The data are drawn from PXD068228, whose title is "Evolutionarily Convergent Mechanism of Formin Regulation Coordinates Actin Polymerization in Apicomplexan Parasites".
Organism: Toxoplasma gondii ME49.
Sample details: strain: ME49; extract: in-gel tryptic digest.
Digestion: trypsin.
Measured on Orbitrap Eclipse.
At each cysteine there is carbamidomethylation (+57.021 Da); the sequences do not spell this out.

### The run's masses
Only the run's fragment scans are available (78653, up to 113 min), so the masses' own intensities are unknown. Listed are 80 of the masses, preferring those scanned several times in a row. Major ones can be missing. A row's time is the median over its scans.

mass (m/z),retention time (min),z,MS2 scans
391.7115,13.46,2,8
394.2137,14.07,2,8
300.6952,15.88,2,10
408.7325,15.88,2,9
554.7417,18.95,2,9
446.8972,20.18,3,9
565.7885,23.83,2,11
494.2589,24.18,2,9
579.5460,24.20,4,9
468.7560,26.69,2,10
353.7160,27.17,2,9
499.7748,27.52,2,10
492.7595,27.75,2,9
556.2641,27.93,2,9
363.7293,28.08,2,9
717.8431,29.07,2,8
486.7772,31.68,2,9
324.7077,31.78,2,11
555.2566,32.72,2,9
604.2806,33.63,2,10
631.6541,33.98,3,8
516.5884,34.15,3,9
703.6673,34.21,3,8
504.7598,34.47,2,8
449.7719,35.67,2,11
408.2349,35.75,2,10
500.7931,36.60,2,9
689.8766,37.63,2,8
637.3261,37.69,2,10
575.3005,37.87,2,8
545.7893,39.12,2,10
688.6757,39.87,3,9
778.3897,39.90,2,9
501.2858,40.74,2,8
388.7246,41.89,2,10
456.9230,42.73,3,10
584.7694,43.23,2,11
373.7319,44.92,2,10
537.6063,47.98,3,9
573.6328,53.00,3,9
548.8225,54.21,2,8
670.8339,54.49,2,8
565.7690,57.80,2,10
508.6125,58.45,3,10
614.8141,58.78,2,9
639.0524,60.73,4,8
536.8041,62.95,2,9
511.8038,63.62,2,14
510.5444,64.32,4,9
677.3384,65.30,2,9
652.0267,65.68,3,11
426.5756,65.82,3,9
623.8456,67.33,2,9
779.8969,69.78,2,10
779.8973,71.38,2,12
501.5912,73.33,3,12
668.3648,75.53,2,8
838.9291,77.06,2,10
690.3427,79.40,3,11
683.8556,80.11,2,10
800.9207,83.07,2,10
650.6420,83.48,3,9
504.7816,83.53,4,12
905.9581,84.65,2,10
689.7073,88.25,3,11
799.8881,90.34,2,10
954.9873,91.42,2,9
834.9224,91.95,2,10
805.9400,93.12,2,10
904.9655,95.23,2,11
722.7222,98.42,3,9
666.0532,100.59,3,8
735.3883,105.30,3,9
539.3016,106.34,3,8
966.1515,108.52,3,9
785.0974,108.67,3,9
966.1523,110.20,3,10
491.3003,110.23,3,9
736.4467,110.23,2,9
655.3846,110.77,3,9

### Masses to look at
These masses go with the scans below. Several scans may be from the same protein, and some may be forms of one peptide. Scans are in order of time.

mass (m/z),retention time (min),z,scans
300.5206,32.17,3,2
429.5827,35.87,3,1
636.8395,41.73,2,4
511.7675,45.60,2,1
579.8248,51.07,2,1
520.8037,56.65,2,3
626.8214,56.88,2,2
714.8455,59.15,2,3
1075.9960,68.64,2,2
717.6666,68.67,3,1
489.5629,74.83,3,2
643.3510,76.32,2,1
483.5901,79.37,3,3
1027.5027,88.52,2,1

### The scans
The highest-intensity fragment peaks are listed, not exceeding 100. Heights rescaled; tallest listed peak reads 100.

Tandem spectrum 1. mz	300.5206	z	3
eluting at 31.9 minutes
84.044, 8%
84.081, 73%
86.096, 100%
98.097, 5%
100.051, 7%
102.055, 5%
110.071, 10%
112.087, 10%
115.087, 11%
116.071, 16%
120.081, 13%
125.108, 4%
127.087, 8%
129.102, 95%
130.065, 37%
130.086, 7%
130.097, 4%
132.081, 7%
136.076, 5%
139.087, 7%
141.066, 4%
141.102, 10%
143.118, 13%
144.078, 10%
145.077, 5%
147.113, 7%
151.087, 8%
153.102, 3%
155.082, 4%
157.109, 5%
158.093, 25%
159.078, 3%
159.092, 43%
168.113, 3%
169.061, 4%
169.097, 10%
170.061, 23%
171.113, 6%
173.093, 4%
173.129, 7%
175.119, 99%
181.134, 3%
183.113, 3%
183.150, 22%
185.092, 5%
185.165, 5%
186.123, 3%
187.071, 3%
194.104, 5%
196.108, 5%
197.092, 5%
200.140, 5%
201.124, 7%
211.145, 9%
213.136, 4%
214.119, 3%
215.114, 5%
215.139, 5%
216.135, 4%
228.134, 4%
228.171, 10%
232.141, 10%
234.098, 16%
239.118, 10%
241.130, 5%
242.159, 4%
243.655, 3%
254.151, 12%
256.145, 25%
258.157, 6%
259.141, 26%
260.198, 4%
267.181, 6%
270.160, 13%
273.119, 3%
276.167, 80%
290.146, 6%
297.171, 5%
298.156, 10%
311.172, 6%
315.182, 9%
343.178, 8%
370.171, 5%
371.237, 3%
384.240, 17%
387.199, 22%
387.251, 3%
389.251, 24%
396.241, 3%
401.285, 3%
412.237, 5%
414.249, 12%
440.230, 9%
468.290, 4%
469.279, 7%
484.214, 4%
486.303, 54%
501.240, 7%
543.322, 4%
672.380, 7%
Annotated peaks:
175.119  y1 +R
276.167  y2 +T
389.251  y3 +I
486.303  y4 +P
243.655  y4^2
672.380  y5 +W
228.171  b2 +VK
414.249  b3 +W
157.109  y1-H2O
158.093  y1-NH3
258.157  y2-H2O
259.141  y2-NH3
371.237  y3-H2O
186.123  y3-H2O^2
468.290  y4-H2O
469.279  y4-NH3
211.145  b2-NH3
396.241  b3-H2O
412.237  internal-KWP
84.081  immonium K-NH3
86.096  immonium L/I
112.087  immonium R-NH3
159.092  immonium W
Ranking:
1. VKWPITR (0.98)
Source protein: Serine/threonine-protein phosphatase (TGME49_251850, S8GAA8)

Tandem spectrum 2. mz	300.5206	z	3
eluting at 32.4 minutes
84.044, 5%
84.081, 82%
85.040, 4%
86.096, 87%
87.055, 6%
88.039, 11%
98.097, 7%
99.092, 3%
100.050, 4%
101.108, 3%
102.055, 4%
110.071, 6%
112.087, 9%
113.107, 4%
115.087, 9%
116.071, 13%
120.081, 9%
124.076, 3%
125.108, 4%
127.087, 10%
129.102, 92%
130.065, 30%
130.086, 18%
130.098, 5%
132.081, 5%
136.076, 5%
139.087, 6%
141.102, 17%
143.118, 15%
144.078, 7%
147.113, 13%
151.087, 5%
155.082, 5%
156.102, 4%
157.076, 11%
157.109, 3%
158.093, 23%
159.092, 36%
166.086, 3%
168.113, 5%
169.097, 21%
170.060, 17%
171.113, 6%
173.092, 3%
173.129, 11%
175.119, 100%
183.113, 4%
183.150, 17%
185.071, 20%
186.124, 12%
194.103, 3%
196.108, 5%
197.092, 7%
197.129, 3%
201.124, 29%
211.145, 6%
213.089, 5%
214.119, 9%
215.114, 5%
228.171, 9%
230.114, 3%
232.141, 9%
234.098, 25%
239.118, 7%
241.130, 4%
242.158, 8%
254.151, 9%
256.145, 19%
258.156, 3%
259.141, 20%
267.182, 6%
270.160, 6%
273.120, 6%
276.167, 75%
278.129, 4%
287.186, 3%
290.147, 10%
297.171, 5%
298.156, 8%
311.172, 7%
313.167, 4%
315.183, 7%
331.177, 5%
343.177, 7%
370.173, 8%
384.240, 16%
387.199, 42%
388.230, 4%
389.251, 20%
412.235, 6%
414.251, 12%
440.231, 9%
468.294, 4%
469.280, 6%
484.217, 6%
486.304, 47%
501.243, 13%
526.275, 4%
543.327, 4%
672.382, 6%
Same precursor as scan 1 and at about the same time. Recurring here: scan 1's b2, b3, y1, y2, y3, y4 and y5.
Annotated peaks:
175.119  y1 +R
276.167  y2 +T
389.251  y3 +I
486.304  y4 +P
672.382  y5 +W
228.171  b2 +VK
414.251  b3 +W
157.109  y1-H2O
158.093  y1-NH3
258.156  y2-H2O
259.141  y2-NH3
186.124  y3-H2O^2
468.294  y4-H2O
469.280  y4-NH3
211.145  b2-NH3
412.235  internal-KWP
84.081  immonium K-NH3
86.096  immonium L/I
101.108  immonium K
112.087  immonium R-NH3
159.092  immonium W
Ranking:
1. VKWPITR (0.99)
Source protein: Serine/threonine-protein phosphatase (TGME49_251850, S8GAA8)

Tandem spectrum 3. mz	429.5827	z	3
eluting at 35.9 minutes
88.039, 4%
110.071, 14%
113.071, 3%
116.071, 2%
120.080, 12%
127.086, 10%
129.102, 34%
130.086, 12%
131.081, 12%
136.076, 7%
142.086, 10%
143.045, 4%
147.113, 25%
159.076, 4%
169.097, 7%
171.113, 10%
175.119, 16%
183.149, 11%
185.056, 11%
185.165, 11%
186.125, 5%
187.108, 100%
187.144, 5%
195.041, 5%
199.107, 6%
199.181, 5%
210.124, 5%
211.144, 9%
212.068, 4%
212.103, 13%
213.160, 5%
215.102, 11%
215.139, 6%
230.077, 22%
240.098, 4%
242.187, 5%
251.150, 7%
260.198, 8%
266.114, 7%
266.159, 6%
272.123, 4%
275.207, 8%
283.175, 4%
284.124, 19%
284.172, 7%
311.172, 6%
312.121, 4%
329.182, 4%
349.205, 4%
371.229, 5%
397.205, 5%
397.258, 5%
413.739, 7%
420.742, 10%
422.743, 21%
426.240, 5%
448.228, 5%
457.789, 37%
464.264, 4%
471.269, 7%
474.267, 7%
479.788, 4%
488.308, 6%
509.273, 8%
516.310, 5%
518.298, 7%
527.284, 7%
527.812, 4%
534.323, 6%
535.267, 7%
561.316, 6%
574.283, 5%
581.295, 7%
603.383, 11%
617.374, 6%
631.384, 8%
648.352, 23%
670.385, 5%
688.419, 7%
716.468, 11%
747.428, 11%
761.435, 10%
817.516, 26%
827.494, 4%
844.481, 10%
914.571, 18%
Annotated peaks:
147.113  y1 +K
275.207  y2 +K
603.383  y5 +NTI
716.468  y6 +L
817.516  y7 +T
914.571  y8 +P
457.789  y8^2
215.102  b2 +DV
272.123  b3 +G
129.102  y1-H2O
130.086  y1-NH3
527.812  y10-H2O^2
88.039  a1
187.108  a2
311.172  internal-TLN-H2O
329.182  internal-TLN
527.284  internal-PTLNT
Ranking:
1. DVGTPTLNTIKK (0.99)
Source protein: Serine/threonine-protein phosphatase (TGME49_251850, S8GAA8)

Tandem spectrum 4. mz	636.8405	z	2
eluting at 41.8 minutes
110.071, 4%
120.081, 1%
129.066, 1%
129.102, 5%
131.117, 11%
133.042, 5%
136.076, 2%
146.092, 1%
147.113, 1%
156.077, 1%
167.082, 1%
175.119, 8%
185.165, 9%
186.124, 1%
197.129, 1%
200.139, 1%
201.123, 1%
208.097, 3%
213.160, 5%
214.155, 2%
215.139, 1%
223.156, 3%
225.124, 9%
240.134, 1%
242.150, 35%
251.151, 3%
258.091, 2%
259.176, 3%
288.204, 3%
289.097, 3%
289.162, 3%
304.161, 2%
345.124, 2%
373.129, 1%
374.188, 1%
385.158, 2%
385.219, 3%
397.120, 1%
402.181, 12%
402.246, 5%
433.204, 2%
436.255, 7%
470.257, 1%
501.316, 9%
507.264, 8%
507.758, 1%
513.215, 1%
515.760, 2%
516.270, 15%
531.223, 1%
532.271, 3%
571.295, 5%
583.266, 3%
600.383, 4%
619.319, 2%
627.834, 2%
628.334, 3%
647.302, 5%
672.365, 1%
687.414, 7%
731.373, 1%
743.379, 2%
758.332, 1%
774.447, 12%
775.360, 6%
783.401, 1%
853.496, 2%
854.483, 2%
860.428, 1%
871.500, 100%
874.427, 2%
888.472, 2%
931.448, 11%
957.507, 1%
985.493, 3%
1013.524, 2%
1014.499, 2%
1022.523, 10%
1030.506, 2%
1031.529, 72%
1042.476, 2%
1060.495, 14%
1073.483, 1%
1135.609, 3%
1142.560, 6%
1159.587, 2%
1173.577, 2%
Annotated peaks:
175.119  y1 +R
289.162  y2 +N
402.246  y3 +I
501.316  y4 +V
600.383  y5 +V
687.414  y6 +S
774.447  y7 +S
871.500  y8 +P
436.255  y8^2
1031.529  y9 +C
516.270  y9^2
1159.587  y10 +Q
242.150  b2 +LQ
402.181  b3 +C
385.219  y3-NH3
853.496  y8-H2O
1013.524  y9-H2O
1014.499  y9-NH3
507.264  y9-H2O^2
507.758  y9-NH3^2
1142.560  y10-NH3
571.295  y10-H2O^2
225.124  b2-NH3
385.158  b3-NH3
214.155  a2
374.188  a3
627.834  parent-H2O^2
185.165  internal-VI-CO
213.160  internal-VI
258.091  internal-CP
289.097  internal-QC
345.124  internal-CPS
133.042  immonium C(cam)
Ranking:
1. LQCPSSVVINR (0.99)
Source protein: Serine/threonine-protein phosphatase (TGME49_251850, S8GAA8)

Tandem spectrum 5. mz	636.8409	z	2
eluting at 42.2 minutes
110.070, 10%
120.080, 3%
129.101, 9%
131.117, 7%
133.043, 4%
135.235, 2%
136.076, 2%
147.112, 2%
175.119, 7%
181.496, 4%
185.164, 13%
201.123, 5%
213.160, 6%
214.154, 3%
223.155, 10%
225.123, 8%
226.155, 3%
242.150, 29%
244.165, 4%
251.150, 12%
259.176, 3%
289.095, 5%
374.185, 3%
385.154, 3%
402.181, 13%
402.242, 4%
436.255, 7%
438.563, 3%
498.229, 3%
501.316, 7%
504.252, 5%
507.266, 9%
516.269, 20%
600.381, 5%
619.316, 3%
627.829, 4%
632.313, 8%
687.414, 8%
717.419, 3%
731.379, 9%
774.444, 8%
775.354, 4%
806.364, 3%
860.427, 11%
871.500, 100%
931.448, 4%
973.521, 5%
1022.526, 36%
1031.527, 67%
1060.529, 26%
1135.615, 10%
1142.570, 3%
Same precursor as scan 4 and at about the same time. Shared peaks include scan 4's y4, y5, y6, y7, y8, y8^2, y9 and y9^2.
Annotated peaks:
175.119  y1 +R
402.242  y3 +IN
501.316  y4 +V
600.381  y5 +V
687.414  y6 +S
774.444  y7 +S
871.500  y8 +P
436.255  y8^2
1031.527  y9 +C
516.269  y9^2
242.150  b2 +LQ
402.181  b3 +C
507.266  y9-H2O^2
1142.570  y10-NH3
225.123  b2-NH3
385.154  b3-NH3
214.154  a2
374.185  a3
627.829  parent-H2O^2
185.164  internal-VI-CO
213.160  internal-VI
289.095  internal-QC
133.043  immonium C(cam)
Ranking:
1. LQCPSSVVINR (0.99)
Source protein: Serine/threonine-protein phosphatase (TGME49_251850, S8GAA8)

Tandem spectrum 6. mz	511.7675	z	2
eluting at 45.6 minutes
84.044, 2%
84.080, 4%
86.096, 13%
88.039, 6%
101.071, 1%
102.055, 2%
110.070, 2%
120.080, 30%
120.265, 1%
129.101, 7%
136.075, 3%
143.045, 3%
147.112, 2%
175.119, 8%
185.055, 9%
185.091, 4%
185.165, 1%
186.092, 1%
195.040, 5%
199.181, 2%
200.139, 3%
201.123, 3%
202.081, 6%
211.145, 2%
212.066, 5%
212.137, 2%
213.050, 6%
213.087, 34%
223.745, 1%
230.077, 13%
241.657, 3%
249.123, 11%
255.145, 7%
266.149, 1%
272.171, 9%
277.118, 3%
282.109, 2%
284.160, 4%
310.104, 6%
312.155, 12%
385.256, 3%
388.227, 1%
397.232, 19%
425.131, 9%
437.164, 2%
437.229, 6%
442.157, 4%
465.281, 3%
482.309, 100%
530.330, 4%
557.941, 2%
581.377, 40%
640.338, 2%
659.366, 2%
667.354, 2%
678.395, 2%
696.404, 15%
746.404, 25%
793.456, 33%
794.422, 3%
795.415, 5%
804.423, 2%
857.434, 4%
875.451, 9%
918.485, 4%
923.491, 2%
Annotated peaks:
175.119  y1 +R
272.171  y2 +P
385.256  y3 +L
482.309  y4 +P
241.657  y4^2
581.377  y5 +V
696.404  y6 +D
793.456  y7 +P
397.232  y7^2
230.077  b2 +DN
442.157  b4 +PD
255.145  y2-NH3
465.281  y4-NH3
678.395  y6-H2O
388.227  y7-H2O^2
212.066  b2-H2O
213.050  b2-NH3
310.104  b3-NH3
425.131  b4-NH3
88.039  a1
202.081  a2
185.091  internal-PD-CO
211.145  internal-PL
213.087  internal-PD
312.155  internal-PDV
86.096  immonium L/I
Ranking:
1. DNPDVPLPR (0.99)
Source protein: Serine/threonine-protein phosphatase (TGME49_251850, S8GAA8)

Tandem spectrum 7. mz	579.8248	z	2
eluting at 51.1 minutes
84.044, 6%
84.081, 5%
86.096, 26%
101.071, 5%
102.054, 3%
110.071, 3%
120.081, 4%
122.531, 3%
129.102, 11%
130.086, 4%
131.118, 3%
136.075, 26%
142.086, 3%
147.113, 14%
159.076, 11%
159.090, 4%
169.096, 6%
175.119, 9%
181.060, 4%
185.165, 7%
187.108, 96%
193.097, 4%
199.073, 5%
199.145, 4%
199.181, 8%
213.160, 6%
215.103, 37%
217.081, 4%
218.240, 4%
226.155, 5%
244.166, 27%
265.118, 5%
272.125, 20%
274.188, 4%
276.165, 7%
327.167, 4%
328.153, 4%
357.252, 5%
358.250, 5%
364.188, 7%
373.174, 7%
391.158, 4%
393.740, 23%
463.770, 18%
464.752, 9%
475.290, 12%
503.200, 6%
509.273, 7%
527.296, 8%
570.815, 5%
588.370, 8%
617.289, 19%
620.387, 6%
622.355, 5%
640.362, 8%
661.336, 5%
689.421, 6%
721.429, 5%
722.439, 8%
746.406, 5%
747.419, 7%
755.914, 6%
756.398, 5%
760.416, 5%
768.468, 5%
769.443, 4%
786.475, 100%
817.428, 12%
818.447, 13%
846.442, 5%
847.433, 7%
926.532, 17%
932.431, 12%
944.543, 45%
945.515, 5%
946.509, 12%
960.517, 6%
Against scan 3, the neutral mass is about 128.09 Da lighter. The peaks in common include scan 3's b2, b3 and y1. Moved by the same mass, divided by the ion's charge: that scan's y5 to 475.290 (y4 here), y6 to 588.370 (y5 here), y7 to 689.421 (y6 here), y8 to 786.475 (y7 here), y8^2 to 393.740 (y7^2 here).
Annotated peaks:
147.113  y1 +K
475.290  y4 +NTI
588.370  y5 +L
689.421  y6 +T
786.475  y7 +P
393.740  y7^2
944.543  y9 +GT
215.103  b2 +DV
272.125  b3 +G
373.174  b4 +T
129.102  y1-H2O
130.086  y1-NH3
768.468  y7-H2O
769.443  y7-NH3
926.532  y9-H2O
463.770  y9-H2O^2
187.108  a2
570.815  parent-H2O^2
159.076  internal-GT
84.081  immonium K-NH3
86.096  immonium L/I
Ranking:
1. DVGTPTLNTIK (0.99)
Source protein: Serine/threonine-protein phosphatase (TGME49_251850, S8GAA8)

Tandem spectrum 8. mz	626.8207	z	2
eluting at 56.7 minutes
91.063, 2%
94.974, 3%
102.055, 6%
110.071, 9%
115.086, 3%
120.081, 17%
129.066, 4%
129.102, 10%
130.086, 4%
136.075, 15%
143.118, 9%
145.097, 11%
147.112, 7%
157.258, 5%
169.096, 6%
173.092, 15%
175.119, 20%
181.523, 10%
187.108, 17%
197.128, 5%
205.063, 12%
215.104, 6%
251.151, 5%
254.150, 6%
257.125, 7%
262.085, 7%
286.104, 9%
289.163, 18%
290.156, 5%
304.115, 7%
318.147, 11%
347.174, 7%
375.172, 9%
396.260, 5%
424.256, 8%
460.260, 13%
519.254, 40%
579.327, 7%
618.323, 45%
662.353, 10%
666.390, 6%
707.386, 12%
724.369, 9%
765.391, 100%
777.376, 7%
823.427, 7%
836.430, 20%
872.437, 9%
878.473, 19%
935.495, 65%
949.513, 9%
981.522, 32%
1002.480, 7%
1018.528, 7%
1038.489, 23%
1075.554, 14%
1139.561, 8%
Annotated peaks:
175.119  y1 +R
289.163  y2 +N
519.254  y4 +TE
618.323  y5 +V
765.391  y6 +F
878.473  y7 +L
935.495  y8 +G
1139.561  y10 +GM[Oxidation]
318.147  b3 +LGM[Oxidation]
375.172  b4 +G
1018.528  y9-CH4SO
1075.554  y10-CH4SO
254.150  b3-CH4SO
424.256  b5-CH4SO
143.118  a2
290.156  a3
347.174  a4
205.063  internal-GM[Oxidation]
262.085  internal-GM[Oxidation]G
102.055  immonium E
120.081  immonium F
Ranking:
1. LGM[Oxidation]GLFVTENR (0.99)
Source protein: Serine/threonine-protein phosphatase (TGME49_251850, S8GAA8)

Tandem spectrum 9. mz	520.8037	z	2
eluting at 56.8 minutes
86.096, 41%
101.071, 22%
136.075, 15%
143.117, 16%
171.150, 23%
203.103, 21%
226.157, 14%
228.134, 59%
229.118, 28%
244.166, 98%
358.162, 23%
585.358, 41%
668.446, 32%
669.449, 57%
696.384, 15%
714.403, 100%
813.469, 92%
Annotated peaks:
244.166  y2 +PK
585.358  y5 +VEI
714.403  y6 +E
813.469  y7 +V
228.134  b3 +GAV
226.157  y2-H2O
101.071  a2
229.118  internal-VE
358.162  internal-EVE
86.096  immonium L/I
Ranking:
1. GAVVEVEIPK (0.90)
Source protein: Serine/threonine-protein phosphatase (TGME49_251850, S8GAA8)

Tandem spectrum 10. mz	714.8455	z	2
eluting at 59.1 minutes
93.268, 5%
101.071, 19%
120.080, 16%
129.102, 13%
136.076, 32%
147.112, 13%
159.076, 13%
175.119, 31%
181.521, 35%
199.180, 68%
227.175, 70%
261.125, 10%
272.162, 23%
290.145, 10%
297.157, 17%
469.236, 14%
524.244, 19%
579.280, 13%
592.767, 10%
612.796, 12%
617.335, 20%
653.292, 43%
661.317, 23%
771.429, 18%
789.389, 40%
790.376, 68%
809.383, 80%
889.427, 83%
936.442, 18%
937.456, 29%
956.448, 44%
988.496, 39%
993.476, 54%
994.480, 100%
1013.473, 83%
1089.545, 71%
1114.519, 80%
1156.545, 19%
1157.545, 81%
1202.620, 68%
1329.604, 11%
Annotated peaks:
175.119  y1 +R
290.145  y2 +D
524.244  y4 +FS
653.292  y5 +E
809.383  y7 +GV
956.448  y8 +F
1013.473  y9 +G
1114.519  y10 +T
1329.604  y12 +SQ
612.796  y11-H2O^2
297.157  b3-H2O
101.071  immonium Q
120.080  immonium F
Ranking:
1. VSQTGFGVEFSDR (0.99)
Source protein: Serine/threonine-protein phosphatase (TGME49_251850, S8GAA8)

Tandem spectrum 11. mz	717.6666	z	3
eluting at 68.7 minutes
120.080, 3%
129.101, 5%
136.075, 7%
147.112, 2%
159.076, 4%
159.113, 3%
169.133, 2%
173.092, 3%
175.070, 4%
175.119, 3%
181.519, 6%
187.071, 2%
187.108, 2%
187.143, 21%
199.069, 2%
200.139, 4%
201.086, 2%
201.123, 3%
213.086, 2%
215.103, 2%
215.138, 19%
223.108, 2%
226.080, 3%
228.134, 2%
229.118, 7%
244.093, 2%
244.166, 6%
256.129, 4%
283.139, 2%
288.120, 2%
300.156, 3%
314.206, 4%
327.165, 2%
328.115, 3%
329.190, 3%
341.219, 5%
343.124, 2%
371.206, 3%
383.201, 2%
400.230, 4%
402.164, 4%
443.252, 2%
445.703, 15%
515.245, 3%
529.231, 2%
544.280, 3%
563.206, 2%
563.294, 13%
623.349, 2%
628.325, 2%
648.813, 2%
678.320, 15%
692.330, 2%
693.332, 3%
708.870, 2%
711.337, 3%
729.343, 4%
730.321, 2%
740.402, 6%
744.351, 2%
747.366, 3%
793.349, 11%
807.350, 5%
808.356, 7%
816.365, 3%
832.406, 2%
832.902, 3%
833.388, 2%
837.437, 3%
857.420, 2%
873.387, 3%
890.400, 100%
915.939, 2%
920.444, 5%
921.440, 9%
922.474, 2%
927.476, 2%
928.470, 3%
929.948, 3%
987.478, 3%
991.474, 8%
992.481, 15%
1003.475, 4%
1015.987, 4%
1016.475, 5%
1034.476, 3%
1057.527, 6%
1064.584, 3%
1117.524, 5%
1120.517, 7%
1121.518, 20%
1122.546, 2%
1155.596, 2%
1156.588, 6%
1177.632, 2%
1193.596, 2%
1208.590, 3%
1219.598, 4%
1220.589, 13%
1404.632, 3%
Annotated peaks:
175.119  y1 +R
329.190  y3 +GP
400.230  y4 +A
563.294  y5 +Y
678.320  y6 +D
793.349  y7 +D
890.400  y8 +P
445.703  y8^2
1003.475  y9 +I
1117.524  y10 +N
1404.632  y13 +SAE
175.070  b2 +SS
1034.476  b11
383.201  y4-NH3
256.129  b3-H2O
529.231  b6-H2O
729.343  b8-H2O
816.365  b9-H2O
288.120  internal-SAE
328.115  internal-PDD
402.164  internal-SAEN
136.075  immonium Y
Ranking:
1. SSVDASSISAENIPDDYAGPR (0.99)
Source protein: Serine/threonine-protein phosphatase (TGME49_251850, S8GAA8)
Looks chimeric with: TLVEALDTM[Oxidation]EAPK, 2+, precursor 717.36. Ions: y1 147.112, b2 215.138, y2 244.166, b3 314.206, b4 443.252, y6 692.330, y7 807.350, y8 920.444, y9 991.474, y10 1120.517

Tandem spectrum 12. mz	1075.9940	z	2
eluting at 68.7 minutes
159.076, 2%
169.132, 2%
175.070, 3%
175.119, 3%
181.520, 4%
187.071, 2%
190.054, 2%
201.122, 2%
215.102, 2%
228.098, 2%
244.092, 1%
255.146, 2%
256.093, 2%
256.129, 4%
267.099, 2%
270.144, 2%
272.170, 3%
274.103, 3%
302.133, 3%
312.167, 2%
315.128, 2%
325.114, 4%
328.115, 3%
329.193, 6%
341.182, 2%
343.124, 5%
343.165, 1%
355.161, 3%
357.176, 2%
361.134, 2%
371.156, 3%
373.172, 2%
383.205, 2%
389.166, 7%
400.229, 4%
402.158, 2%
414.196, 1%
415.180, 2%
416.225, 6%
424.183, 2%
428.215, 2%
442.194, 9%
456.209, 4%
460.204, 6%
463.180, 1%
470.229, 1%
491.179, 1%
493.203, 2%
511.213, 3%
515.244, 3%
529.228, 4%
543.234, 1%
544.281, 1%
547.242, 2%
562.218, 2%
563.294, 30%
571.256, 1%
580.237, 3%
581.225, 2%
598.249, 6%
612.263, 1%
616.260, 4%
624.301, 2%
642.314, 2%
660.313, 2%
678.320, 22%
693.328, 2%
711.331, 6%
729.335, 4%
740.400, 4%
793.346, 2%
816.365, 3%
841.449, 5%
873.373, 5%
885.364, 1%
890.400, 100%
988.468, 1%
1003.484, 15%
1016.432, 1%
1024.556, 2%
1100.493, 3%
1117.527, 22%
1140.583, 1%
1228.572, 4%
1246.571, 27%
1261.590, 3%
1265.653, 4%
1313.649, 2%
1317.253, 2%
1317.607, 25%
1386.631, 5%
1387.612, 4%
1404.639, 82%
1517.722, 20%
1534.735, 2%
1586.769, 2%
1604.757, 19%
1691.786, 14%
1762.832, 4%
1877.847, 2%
Same neutral mass as scan 11, at another charge and at about the same time. Recurring here: scan 11's y4, y5, y6, y7, y8, y9, y10 and y13.
Annotated peaks:
175.119  y1 +R
272.170  y2 +P
329.193  y3 +G
400.229  y4 +A
563.294  y5 +Y
678.320  y6 +D
793.346  y7 +D
890.400  y8 +P
1003.484  y9 +I
1117.527  y10 +N
1246.571  y11 +E
1317.607  y12 +A
1404.639  y13 +S
1517.722  y14 +I
1604.757  y15 +S
1691.786  y16 +S
1762.832  y17 +A
1877.847  y18 +D
175.070  b2 +SS
389.166  b4 +VD
460.204  b5 +A
1261.590  b13
255.146  y2-NH3
312.167  y3-NH3
383.205  y4-NH3
660.313  y6-H2O
873.373  y8-NH3
1100.493  y10-NH3
1386.631  y13-H2O
1387.612  y13-NH3
256.129  b3-H2O
371.156  b4-H2O
442.194  b5-H2O
529.228  b6-H2O
616.260  b7-H2O
729.335  b8-H2O
816.365  b9-H2O
159.076  internal-AS
187.071  internal-DA
201.122  internal-SI
215.102  internal-VD
244.092  internal-EN
256.093  internal-DAS-H2O
274.103  internal-DAS
302.133  internal-SVD
315.128  internal-AEN
328.115  internal-PDD
357.176  internal-ENI
361.134  internal-DASS
373.172  internal-SVDA
428.215  internal-AENI
491.179  internal-PDDY
Ranking:
1. SSVDASSISAENIPDDYAGPR (0.99)
Source protein: Serine/threonine-protein phosphatase (TGME49_251850, S8GAA8)

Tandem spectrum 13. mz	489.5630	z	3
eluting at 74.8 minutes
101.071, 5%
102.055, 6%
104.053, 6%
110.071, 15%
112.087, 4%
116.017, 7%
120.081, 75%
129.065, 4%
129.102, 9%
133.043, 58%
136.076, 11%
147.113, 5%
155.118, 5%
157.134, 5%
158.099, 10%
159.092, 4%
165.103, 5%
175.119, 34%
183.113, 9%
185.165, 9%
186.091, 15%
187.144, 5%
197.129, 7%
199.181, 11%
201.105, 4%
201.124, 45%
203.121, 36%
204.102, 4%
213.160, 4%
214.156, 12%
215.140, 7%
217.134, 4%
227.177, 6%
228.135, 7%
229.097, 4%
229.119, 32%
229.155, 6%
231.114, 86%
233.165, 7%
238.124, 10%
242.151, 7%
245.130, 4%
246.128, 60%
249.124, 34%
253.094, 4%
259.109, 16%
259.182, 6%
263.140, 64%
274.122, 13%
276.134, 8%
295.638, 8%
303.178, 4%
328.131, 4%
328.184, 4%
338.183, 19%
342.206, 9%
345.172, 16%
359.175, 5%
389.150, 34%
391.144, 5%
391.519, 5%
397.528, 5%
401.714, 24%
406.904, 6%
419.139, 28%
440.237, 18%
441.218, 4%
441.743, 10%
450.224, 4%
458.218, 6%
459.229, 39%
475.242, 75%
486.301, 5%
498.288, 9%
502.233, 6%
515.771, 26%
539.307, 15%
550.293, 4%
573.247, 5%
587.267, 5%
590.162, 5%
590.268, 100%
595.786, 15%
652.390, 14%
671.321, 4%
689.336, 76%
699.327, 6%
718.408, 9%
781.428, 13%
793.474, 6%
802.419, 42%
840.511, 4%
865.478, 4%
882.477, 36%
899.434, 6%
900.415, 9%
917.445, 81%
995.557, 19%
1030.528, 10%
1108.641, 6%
Annotated peaks:
175.119  y1 +R
338.183  y2 +Y
475.242  y3 +H
238.124  y3^2
590.268  y4 +D
295.638  y4^2
689.336  y5 +V
345.172  y5^2
802.419  y6 +L
401.714  y6^2
917.445  y7 +D
459.229  y7^2
1030.528  y8 +L
515.771  y8^2
595.786  y9^2 +C
397.528  y9^3
458.218  y3-NH3
573.247  y4-NH3
671.321  y5-H2O
899.434  y7-H2O
900.415  y7-NH3
450.224  y7-H2O^2
587.267  y9-NH3^2
259.109  b2-H2O
419.139  b3-H2O
102.055  a1
249.124  a2
185.165  internal-LV-CO
201.124  internal-LD-CO
213.160  internal-LV
229.119  internal-LD
246.128  internal-CL-CO
253.094  internal-DH
274.122  internal-CL
328.184  internal-DLV
389.150  internal-CLD
502.233  internal-CLDL
110.071  immonium H
112.087  immonium R-NH3
120.081  immonium F
133.043  immonium C(cam)
136.076  immonium Y
Ranking:
1. EFCLDLVDHYR (0.99)
Source protein: Serine/threonine-protein phosphatase (TGME49_251850, S8GAA8)
Looks chimeric with: MVQIITELVHQR, 3+, precursor 489.61. Ions: y2 303.178, b3 359.175, y3 440.237, y4 539.307, y5 652.390, y6 781.428, y7 882.477

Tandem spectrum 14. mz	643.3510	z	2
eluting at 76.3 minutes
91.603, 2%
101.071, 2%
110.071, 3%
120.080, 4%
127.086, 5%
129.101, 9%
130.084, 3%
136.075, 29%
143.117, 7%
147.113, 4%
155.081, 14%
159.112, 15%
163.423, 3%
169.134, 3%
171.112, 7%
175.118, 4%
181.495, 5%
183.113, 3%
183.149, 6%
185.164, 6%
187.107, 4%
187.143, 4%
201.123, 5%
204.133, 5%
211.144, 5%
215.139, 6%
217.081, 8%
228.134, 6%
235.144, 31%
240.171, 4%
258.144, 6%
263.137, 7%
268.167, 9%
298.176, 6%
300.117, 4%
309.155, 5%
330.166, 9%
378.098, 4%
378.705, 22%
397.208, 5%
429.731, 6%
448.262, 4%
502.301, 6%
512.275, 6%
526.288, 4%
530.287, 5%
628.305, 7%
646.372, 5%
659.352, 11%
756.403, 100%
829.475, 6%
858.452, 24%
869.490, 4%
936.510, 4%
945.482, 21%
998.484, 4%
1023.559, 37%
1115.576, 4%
Annotated peaks:
147.113  y1 +K
204.133  y2 +G
448.262  y4 +PF
659.352  y6 +PN
756.403  y7 +P
378.705  y7^2
869.490  y8 +L
1023.559  y10 +GP
512.275  y10^2
263.137  b2 +YV
530.287  b5 +GPL
129.101  y1-H2O
130.084  y1-NH3
187.107  y2-NH3
235.144  a2
502.301  a5
127.086  internal-GP-CO
155.081  internal-GP
183.149  internal-PL-CO
211.144  internal-PL
268.167  internal-GPL
309.155  internal-PPN
120.080  immonium F
136.075  immonium Y
Ranking:
1. YVGPLPPNPFGK (0.99)
Source protein: Serine/threonine-protein phosphatase (TGME49_251850, S8GAA8)

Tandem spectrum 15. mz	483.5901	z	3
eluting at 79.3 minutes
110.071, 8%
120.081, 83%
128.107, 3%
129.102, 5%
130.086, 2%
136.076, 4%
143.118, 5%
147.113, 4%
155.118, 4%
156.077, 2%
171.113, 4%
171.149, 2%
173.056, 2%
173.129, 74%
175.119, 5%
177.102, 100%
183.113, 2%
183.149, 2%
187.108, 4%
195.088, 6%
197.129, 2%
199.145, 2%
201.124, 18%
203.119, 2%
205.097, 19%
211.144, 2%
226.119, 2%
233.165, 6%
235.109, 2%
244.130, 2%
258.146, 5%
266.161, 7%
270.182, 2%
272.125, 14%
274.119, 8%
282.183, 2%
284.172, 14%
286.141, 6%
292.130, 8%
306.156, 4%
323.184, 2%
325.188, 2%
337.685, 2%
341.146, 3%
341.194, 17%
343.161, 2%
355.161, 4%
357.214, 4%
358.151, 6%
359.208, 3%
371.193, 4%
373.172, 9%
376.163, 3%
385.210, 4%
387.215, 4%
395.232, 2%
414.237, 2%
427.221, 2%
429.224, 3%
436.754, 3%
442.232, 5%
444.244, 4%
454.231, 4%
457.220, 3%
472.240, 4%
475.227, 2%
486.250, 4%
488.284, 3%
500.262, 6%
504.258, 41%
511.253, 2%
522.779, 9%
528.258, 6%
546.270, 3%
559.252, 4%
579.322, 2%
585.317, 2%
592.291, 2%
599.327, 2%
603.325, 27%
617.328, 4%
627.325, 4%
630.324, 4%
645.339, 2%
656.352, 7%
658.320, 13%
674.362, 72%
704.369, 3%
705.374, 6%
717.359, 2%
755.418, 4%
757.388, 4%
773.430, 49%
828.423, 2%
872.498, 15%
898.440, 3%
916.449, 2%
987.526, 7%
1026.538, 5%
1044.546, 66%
Annotated peaks:
147.113  y1 +K
284.172  y2 +H
341.194  y3 +G
504.258  y4 +Y
603.325  y5 +V
674.362  y6 +A
337.685  y6^2
773.430  y7 +V
387.215  y7^2
872.498  y8 +V
436.754  y8^2
987.526  y9 +D
1044.546  y10 +G
522.779  y10^2
579.322  y11^2 +I
205.097  b2 +GF
292.130  b3 +S
129.102  y1-H2O
130.086  y1-NH3
266.161  y2-H2O
323.184  y3-H2O
486.250  y4-H2O
1026.538  y10-H2O
274.119  b3-H2O
559.252  b6-H2O
658.320  b7-H2O
757.388  b8-H2O
828.423  b9-H2O
177.102  a2
143.118  internal-IG-CO
171.113  internal-IG
171.149  internal-VV-CO
173.056  internal-GD
173.129  internal-SI-CO
183.113  internal-SI-H2O
195.088  internal-GH
199.145  internal-VV
201.124  internal-SI
235.109  internal-FS
258.146  internal-SIG
270.182  internal-VVA
272.125  internal-GDV
286.141  internal-IGD
358.151  internal-YGH
371.193  internal-GDVV
373.172  internal-SIGD
385.210  internal-IGDV
457.220  internal-VYGH
110.071  immonium H
120.081  immonium F
136.076  immonium Y
Ranking:
1. GFSIGDVVAVYGHK (0.99)
Source protein: Serine/threonine-protein phosphatase (TGME49_251850, S8GAA8)

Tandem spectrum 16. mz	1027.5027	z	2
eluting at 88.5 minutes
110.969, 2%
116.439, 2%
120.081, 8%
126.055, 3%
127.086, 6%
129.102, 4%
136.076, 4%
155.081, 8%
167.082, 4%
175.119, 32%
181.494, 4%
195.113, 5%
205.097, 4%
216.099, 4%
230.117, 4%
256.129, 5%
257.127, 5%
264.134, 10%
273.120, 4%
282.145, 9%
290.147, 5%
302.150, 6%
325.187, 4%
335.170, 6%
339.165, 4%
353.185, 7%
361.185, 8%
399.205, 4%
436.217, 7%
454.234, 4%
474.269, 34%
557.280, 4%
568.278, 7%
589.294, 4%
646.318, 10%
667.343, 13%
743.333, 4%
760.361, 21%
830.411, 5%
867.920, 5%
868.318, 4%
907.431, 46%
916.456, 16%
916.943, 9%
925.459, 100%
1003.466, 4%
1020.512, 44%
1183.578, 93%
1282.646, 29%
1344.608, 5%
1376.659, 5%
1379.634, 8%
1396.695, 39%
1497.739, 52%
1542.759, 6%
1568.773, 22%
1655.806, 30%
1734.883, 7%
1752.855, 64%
Annotated peaks:
175.119  y1 +R
290.147  y2 +D
361.185  y3 +A
474.269  y4 +I
589.294  y5 +D
646.318  y6 +G
760.361  y7 +N
907.431  y8 +F
1020.512  y9 +L
1183.578  y10 +Y
1282.646  y11 +V
1396.695  y12 +N
1497.739  y13 +T
1568.773  y14 +A
1655.806  y15 +S
1752.855  y16 +P
925.459  y17^2 +P
205.097  b2 +FG
302.150  b3 +P
399.205  b4 +P
557.280  b6 +SA
273.120  y2-NH3
743.333  y7-NH3
867.920  y16-H2O^2
916.456  y17-H2O^2
916.943  y17-NH3^2
127.086  internal-GP-CO
155.081  internal-GP
195.113  internal-PP
216.099  internal-TN
256.129  internal-PSA
264.134  internal-PPS-H2O
282.145  internal-PPS
339.165  internal-GPPS
353.185  internal-PPSA
454.234  internal-PPSAT
568.278  internal-PPSATN
120.081  immonium F
136.076  immonium Y
Ranking:
1. FGPPSATNVYLFNGDIADR (0.99)
Source protein: Serine/threonine-protein phosphatase (TGME49_251850, S8GAA8)

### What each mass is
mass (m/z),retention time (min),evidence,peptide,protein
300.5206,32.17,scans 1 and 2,VKWPITR,Serine/threonine-protein phosphatase (S8GAA8)
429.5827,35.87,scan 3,DVGTPTLNTIKK,Serine/threonine-protein phosphatase (S8GAA8)
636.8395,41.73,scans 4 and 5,LQCPSSVVINR,Serine/threonine-protein phosphatase (S8GAA8)
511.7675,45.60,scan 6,DNPDVPLPR,Serine/threonine-protein phosphatase (S8GAA8)
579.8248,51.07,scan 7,DVGTPTLNTIK,Serine/threonine-protein phosphatase (S8GAA8)
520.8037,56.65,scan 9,GAVVEVEIPK,Serine/threonine-protein phosphatase (S8GAA8)
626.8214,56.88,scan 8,LGM[Oxidation]GLFVTENR,Serine/threonine-protein phosphatase (S8GAA8)
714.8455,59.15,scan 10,VSQTGFGVEFSDR,Serine/threonine-protein phosphatase (S8GAA8)
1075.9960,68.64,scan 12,SSVDASSISAENIPDDYAGPR,Serine/threonine-protein phosphatase (S8GAA8)
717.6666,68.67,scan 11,SSVDASSISAENIPDDYAGPR,Serine/threonine-protein phosphatase (S8GAA8)
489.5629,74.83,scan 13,EFCLDLVDHYR,Serine/threonine-protein phosphatase (S8GAA8)
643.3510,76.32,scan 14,YVGPLPPNPFGK,Serine/threonine-protein phosphatase (S8GAA8)
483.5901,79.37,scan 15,GFSIGDVVAVYGHK,Serine/threonine-protein phosphatase (S8GAA8)
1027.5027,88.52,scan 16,FGPPSATNVYLFNGDIADR,Serine/threonine-protein phosphatase (S8GAA8)

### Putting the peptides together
- Scans 1, 2, 3, 4, 5, 6, 7, 8, 9, 10, 11, 12, 13, 14, 15 and 16: 13 peptides of Serine/threonine-protein phosphatase (TGME49_251850, S8GAA8). These scans cover residues 2-15, 20-31, 35-47, 66-76, 129-140, 192-239, 259-268, 294-312 and 328-338 of its 1034 residues.